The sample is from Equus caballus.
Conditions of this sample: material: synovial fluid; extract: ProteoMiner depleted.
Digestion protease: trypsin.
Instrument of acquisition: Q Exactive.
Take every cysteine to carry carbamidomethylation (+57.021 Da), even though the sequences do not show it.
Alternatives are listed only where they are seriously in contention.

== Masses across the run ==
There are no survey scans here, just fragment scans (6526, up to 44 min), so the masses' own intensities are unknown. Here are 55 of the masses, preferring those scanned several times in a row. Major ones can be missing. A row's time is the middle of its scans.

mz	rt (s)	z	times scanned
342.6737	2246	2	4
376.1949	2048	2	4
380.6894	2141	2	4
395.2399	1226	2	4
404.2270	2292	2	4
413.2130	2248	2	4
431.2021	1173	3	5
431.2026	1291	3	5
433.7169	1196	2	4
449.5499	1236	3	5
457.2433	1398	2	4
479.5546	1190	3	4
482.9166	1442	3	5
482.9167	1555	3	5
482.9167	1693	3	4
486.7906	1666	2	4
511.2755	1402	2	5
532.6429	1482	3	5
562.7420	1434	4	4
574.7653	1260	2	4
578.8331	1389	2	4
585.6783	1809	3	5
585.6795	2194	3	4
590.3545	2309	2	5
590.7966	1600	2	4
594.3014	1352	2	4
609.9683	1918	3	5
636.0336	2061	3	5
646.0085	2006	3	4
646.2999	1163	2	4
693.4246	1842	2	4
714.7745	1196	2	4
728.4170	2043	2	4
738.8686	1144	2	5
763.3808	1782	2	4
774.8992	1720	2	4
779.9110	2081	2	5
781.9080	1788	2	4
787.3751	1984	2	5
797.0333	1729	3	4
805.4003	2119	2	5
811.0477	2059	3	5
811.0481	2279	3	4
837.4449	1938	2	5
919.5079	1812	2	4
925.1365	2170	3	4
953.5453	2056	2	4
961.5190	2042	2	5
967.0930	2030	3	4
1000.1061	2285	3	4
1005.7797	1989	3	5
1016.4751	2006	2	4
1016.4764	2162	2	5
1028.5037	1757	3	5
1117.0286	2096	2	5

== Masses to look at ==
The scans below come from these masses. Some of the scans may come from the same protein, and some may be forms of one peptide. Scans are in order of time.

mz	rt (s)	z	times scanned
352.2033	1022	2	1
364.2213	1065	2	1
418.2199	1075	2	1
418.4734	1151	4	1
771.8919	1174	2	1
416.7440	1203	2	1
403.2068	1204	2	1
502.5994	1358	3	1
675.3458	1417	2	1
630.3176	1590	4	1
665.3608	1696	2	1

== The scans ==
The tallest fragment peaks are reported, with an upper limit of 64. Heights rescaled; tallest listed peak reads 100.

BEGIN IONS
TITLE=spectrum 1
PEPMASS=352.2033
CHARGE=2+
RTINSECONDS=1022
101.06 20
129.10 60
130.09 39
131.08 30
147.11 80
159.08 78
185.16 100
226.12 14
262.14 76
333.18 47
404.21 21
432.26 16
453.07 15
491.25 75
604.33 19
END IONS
Peptide call: VLSAADK
Estimated probability: 99%
From: Hemoglobin subunit alpha (HBA, P01958) (or a close relative)
Peak identities:
- a2, 185.16
- y1, 147.11
- int(SA), 159.08
- y2, 262.14
- y5, 491.25
- y1-H2O, 129.10
- y3, 333.18
- y1-NH3, 130.09
- int(SA-CO), 131.08
- y4, 404.21
- y6, 604.33

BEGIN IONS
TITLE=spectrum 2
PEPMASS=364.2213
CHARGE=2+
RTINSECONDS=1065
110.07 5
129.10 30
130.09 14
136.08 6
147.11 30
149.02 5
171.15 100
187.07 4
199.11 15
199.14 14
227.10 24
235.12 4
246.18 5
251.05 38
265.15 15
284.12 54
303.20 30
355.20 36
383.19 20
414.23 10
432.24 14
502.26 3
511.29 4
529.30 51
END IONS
Peptide call: VVPEGVK
Estimated probability: 99%
From: Complement C5 (C5, A0A9L0RMF3)
Peak identities:
- a2, 171.15
- int(PEG), 284.12
- y5, 529.30
- y3, 303.20
- y1-H2O, 129.10
- y1, 147.11
- int(PE), 227.10
- int(VPEG), 383.19
- int(PE-CO), 199.11
- y5++, 265.15
- y1-NH3, 130.09
- y4, 432.24
- b2, 199.14
- y4-H2O, 414.23
- y2, 246.18
- int(EG), 187.07
- y5-H2O, 511.29

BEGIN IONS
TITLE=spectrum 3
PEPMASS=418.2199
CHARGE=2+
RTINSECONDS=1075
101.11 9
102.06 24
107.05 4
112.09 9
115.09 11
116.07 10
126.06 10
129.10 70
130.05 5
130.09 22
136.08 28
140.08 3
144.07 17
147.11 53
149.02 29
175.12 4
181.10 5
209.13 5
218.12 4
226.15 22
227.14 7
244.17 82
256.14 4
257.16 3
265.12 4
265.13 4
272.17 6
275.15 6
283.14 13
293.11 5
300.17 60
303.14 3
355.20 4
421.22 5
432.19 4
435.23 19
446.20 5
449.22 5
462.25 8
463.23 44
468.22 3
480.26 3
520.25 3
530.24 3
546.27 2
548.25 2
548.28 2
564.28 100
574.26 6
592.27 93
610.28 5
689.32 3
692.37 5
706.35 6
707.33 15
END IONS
Peptide call: KQDYGPK
Estimated probability: 90%
From: AlkB homolog 4, lysine demethylase (ALKBH4, A0A3Q2HMU5)
Peak identities:
- a5, 564.28
- b5, 592.27
- y2, 244.17
- y1-H2O, 129.10
- y1, 147.11
- Imm-Y, 136.08
- y1-NH3, 130.09
- y2-H2O, 226.15
- y6, 707.33
- a1, 101.11
- y2-NH3, 227.14
- b5-H2O, 574.26
- b6, 689.32
- b2, 257.16

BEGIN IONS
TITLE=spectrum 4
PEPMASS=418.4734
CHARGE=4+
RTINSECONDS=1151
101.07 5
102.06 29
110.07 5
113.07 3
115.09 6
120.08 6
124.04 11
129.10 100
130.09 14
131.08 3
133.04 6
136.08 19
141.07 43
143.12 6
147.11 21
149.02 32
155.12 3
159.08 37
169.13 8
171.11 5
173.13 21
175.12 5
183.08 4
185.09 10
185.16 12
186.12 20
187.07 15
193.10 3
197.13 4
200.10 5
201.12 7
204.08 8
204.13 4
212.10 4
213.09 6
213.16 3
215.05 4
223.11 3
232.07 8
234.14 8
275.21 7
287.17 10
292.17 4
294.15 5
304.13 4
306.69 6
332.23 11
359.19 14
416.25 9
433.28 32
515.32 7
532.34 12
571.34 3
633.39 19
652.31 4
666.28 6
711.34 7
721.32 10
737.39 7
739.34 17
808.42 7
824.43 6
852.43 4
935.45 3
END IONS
Peptide call: GESYRGTSSITVTGKK
Estimated probability: 90%
From: Plasminogen (PLG, A0A9L0SQ87)
Peak identities:
- y1-H2O, 129.10
- a2, 159.08
- y4, 433.28
- Imm-E, 102.06
- y1, 147.11
- y6, 633.39
- Imm-Y, 136.08
- b2, 187.07
- y1-NH3, 130.09
- int(TVTG), 359.19
- y5, 532.34
- y3, 332.23
- int(TGK), 287.17
- y4-NH3, 416.25
- y2, 275.21
- y5-NH3, 515.32

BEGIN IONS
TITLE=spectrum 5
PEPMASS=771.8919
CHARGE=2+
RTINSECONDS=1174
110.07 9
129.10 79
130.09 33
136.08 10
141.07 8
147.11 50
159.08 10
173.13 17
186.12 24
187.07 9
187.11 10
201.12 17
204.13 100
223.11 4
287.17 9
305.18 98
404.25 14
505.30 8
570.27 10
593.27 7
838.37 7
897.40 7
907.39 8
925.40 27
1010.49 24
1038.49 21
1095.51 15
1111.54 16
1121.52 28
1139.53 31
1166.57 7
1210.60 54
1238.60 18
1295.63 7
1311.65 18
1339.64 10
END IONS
Compared with scan 4, this peptide measures about 128.10 Da lighter. The peaks in common include scan 4's b2 and y1. Moved by the same mass: that scan's y3 to 204.13 (y2 here), y4 to 305.18 (y3 here), y5 to 404.25 (y4 here), y6 to 505.30 (y5 here).
Peptide call: GESYRGTSSITVTGK
Estimated probability: 99%
From: Plasminogen (PLG, A0A9L0SQ87)
Peak identities:
- y2, 204.13
- y3, 305.18
- y1-H2O, 129.10
- a12, 1210.60
- y1, 147.11
- y1-NH3, 130.09
- b11, 1139.53
- b11-H2O, 1121.52
- b9, 925.40
- a10, 1010.49
- y2-H2O, 186.12
- b10, 1038.49
- a13, 1311.65
- b12, 1238.60
- int(SI), 201.12
- int(SI-CO), 173.13
- a11, 1111.54
- y4, 404.25
- a2, 159.08
- b11++, 570.27
- Imm-Y, 136.08
- y2-NH3, 187.11
- b13, 1339.64
- y3-H2O, 287.17
- b2, 187.07
- b9-H2O, 907.39
- y5, 505.30
- a9, 897.40
- b5, 593.27
- b8, 838.37

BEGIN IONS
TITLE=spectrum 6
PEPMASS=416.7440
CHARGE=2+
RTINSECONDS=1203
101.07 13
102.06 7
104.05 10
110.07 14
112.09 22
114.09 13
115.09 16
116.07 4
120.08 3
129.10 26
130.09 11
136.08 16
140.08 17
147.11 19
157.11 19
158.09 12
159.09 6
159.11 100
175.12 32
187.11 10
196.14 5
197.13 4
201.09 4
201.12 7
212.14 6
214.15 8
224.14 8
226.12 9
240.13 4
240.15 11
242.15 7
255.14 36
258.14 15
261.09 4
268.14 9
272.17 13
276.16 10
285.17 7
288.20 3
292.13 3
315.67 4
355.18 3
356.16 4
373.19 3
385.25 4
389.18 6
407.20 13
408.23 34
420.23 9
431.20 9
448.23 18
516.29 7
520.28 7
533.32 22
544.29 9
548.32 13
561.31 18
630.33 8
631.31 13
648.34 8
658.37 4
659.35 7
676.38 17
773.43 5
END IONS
Peptide call: RAGYPIR
Estimated probability: 99%
From: Myosin VIIA (MYO7A, A0A3Q2KUD5)
Peak identities:
- precursor-NH3++, 408.23
- y1, 175.12
- Imm-R-NH3, 112.09
- y1-H2O, 157.11
- b4, 448.23
- y6, 676.38
- Imm-Y, 136.08
- y4, 548.32
- y1-NH3, 158.09
- b3-NH3, 268.14
- b4-NH3, 431.20
- a4, 420.23
- b3, 285.17
- y6-NH3, 659.35
- int(AGYP), 389.18
- y3, 385.25
- b6, 658.37
- y2, 288.20
- int(AGY), 292.13

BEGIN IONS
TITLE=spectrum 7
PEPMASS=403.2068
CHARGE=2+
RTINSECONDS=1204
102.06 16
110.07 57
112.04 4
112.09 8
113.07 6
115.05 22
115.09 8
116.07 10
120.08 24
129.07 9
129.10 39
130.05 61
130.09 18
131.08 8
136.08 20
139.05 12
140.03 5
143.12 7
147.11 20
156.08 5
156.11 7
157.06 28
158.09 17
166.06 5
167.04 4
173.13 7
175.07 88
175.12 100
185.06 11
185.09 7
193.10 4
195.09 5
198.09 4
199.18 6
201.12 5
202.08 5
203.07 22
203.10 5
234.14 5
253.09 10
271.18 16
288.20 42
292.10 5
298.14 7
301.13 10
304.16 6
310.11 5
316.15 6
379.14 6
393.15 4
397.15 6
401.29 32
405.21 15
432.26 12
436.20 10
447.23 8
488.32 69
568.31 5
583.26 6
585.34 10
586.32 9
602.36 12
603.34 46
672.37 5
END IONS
Peptide call: DSIVSER
Estimated probability: 70%
Not ruled out: another sequence or form (confidence 30%)
From: ArfGAP with FG repeats 1 (AGFG1, A0A9L0RHF0), if the peptide is right
Peak identities:
- y1, 175.12
- a2, 175.07
- y5, 603.34
- b2, 203.07
- y1-NH3, 158.09
- Imm-E, 102.06
- b2-H2O, 185.06
- y5-H2O, 585.34
- y5-NH3, 586.32
- Imm-R-NH3, 112.09
- b3-H2O, 298.14
- b3, 316.15
- y2, 304.16
- y6-H2O, 672.37

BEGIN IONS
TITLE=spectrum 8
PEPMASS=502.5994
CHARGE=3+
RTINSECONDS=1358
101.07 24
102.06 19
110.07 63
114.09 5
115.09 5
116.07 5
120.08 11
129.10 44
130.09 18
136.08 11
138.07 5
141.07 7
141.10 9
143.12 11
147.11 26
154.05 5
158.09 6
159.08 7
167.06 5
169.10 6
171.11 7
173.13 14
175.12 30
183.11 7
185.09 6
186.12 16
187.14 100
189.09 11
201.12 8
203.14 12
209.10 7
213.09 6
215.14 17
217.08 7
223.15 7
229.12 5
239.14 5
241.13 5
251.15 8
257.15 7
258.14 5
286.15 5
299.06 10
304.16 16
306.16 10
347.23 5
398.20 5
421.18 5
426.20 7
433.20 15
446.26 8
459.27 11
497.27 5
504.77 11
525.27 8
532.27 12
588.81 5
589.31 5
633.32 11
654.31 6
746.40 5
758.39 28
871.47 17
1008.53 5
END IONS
Peptide call: TLDPAHLGQNGVQR
Estimated probability: 99%
From: a variant or close relative of Complement C3 (C3, A0A9L0RG95)
Peak identities:
- a2, 187.14
- Imm-H, 110.07
- y1, 175.12
- y7, 758.39
- Imm-Q, 101.07
- y8, 871.47
- b2, 215.14
- y4, 459.27
- y9++, 504.77
- int(PAH), 306.16
- y1-NH3, 158.09
- int(DPAH), 421.18
- y9, 1008.53
- y11++ 13C, 589.31
- y2-NH3, 286.15
- y11++, 588.81

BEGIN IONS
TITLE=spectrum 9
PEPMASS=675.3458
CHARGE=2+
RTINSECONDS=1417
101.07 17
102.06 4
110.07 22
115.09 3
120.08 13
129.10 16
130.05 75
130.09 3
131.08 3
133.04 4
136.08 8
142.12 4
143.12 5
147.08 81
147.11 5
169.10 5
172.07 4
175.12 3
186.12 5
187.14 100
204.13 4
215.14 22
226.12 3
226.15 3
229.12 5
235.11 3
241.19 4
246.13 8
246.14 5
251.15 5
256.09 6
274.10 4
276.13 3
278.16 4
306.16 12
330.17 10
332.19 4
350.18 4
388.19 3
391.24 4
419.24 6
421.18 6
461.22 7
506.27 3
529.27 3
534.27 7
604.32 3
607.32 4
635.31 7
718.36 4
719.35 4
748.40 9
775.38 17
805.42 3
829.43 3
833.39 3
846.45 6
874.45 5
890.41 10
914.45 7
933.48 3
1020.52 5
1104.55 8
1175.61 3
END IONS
Peptide call: TLDPAHLGQNGVQ
Estimated probability: 99%
From: a variant or close relative of Complement C3 (C3, A0A9L0RG95)
Peak identities:
- a2, 187.14
- y1, 147.08
- y1-NH3, 130.05
- Imm-H, 110.07
- b2, 215.14
- Imm-Q, 101.07
- int(PAH), 306.16
- b3, 330.17
- b7, 748.40
- b11, 1104.55
- b6, 635.31
- int(DPAH), 421.18
- int(PAHL), 419.24
- y2-NH3, 229.12
- y10, 1020.52
- int(HL), 251.15
- y2, 246.14
- int(PA), 169.10
- a6, 607.32
- int(NG), 172.07
- int(PAHLGQ), 604.32
- b8, 805.42
- b9, 933.48

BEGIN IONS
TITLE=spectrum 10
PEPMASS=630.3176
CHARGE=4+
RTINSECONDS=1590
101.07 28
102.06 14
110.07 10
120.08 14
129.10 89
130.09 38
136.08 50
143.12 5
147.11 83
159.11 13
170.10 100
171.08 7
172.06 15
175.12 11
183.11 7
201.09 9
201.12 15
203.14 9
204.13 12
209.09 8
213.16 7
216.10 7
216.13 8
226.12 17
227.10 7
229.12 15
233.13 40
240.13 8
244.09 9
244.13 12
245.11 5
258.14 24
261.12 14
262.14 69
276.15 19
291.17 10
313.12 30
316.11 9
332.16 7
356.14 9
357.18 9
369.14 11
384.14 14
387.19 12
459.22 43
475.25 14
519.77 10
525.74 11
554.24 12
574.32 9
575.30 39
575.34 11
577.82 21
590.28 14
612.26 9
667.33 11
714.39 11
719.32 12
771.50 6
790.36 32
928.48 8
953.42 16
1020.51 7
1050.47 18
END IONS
Peptide call: IDQSVEQLRSQLAPYAEDAQEK
Estimated probability: 90%
From: Apolipoprotein A-IV (APOA4, A0A5F5PEE6)
Peak identities:
- y1-H2O, 129.10
- y1, 147.11
- Imm-Y, 136.08
- y1-NH3, 130.09
- y7, 790.36
- Imm-Q, 101.07
- y2-H2O, 258.14
- y2, 276.15
- y9, 1050.47
- y8, 953.42
- a2, 201.12
- b2, 229.12
- y4, 475.25
- Imm-E, 102.06
- y5, 590.28
- y6, 719.32
- y3-NH3, 387.19
- y9++, 525.74
- b3, 357.18
- int(AED), 316.11
- int(APY), 332.16

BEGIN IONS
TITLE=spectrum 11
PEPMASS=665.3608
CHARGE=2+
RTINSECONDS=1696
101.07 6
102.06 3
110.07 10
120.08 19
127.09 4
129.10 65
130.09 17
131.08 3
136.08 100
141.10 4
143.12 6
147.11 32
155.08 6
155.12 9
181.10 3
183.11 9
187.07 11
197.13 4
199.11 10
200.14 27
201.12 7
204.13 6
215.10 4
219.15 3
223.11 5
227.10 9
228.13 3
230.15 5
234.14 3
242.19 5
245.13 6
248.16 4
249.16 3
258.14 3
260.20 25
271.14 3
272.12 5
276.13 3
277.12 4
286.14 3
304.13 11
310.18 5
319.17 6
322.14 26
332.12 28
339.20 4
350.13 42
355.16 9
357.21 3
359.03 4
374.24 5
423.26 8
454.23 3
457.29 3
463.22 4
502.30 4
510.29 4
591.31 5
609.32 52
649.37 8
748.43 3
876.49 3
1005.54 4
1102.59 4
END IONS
Peptide call: NLPEQVFQGLGK
Estimated probability: 99%
From: Insulin-like growth factor-binding protein complex acid labile subunit (IGFALS, A0A3Q2LBE4)
Peak identities:
- y1-H2O, 129.10
- y1, 147.11
- a2, 200.14
- Imm-F, 120.08
- y1-NH3, 130.09
- y6, 649.37
- y2, 204.13
- Imm-Q, 101.07
- y4, 374.24
- y10, 1102.59
- y9, 1005.54
- y5, 502.30
- y4-NH3, 357.21
- y7, 748.43
- Imm-E, 102.06
- b4, 454.23
- y8, 876.49
- b2, 228.13

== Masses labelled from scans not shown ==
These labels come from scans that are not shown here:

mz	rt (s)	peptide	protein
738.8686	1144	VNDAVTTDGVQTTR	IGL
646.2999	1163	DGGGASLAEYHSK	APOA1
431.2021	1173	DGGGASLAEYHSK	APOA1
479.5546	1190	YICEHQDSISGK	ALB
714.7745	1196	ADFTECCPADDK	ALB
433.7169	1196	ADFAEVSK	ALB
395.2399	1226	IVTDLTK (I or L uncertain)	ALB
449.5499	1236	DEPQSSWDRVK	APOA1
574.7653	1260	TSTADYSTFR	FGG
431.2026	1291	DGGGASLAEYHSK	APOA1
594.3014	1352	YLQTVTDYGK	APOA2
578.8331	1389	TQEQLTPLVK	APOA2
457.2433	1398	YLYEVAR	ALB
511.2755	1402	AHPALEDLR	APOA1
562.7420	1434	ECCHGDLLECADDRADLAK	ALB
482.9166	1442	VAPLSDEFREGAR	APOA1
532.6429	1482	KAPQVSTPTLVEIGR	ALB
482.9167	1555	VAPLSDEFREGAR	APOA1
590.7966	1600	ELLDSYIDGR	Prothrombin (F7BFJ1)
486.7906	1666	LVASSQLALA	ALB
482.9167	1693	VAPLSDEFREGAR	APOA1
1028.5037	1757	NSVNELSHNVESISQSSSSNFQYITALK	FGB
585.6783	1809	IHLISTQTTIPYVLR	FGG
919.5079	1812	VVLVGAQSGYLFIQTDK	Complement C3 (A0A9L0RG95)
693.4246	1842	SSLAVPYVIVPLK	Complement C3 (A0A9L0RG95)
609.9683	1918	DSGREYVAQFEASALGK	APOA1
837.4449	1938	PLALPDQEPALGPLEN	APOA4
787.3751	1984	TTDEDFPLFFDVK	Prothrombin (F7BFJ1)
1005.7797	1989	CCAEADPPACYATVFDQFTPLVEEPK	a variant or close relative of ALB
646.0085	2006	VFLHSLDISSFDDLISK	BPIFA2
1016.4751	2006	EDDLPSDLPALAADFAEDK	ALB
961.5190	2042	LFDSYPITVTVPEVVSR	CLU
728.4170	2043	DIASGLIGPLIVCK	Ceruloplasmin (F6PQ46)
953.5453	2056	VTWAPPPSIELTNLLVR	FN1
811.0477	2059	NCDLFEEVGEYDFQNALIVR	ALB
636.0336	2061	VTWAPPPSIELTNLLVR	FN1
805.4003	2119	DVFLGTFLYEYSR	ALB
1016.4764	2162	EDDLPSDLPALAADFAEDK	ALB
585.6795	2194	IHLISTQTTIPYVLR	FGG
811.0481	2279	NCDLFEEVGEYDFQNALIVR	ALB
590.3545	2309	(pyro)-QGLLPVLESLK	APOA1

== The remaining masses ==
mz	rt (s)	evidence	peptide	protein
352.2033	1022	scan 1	VLSAADK	HBA (or a close relative)
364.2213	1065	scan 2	VVPEGVK	Complement C5 (A0A9L0RMF3)
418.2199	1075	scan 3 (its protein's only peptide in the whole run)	KQDYGPK	ALKBH4 (rests on one peptide)
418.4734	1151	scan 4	GESYRGTSSITVTGKK	PLG
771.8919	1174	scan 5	GESYRGTSSITVTGK	PLG
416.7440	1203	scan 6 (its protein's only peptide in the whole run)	RAGYPIR	MYO7A (rests on one peptide)
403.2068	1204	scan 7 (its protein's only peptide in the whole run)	DSIVSER (uncertain)	AGFG1, if the peptide is right (rests on one peptide)
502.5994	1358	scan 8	TLDPAHLGQNGVQR	a variant or close relative of Complement C3 (A0A9L0RG95)
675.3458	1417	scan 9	TLDPAHLGQNGVQ	a variant or close relative of Complement C3 (A0A9L0RG95)
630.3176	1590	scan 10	IDQSVEQLRSQLAPYAEDAQEK	APOA4
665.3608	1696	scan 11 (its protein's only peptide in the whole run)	NLPEQVFQGLGK	IGFALS (rests on one peptide)
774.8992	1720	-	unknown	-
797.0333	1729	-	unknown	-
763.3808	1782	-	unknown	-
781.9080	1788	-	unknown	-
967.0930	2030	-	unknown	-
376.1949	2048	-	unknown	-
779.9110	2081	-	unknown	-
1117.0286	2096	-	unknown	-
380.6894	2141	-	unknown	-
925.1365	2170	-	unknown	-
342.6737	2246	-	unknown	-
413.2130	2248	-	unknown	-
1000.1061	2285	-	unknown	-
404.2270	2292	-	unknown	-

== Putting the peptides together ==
- Scans 4 and 5: 2 peptides of Plasminogen (PLG, A0A9L0SQ87). These scans cover residues 449-464 of its 878 residues.
- Scans 8 and 9: 2 peptides of Complement C3 (C3, A0A9L0RG95) or of its close relatives.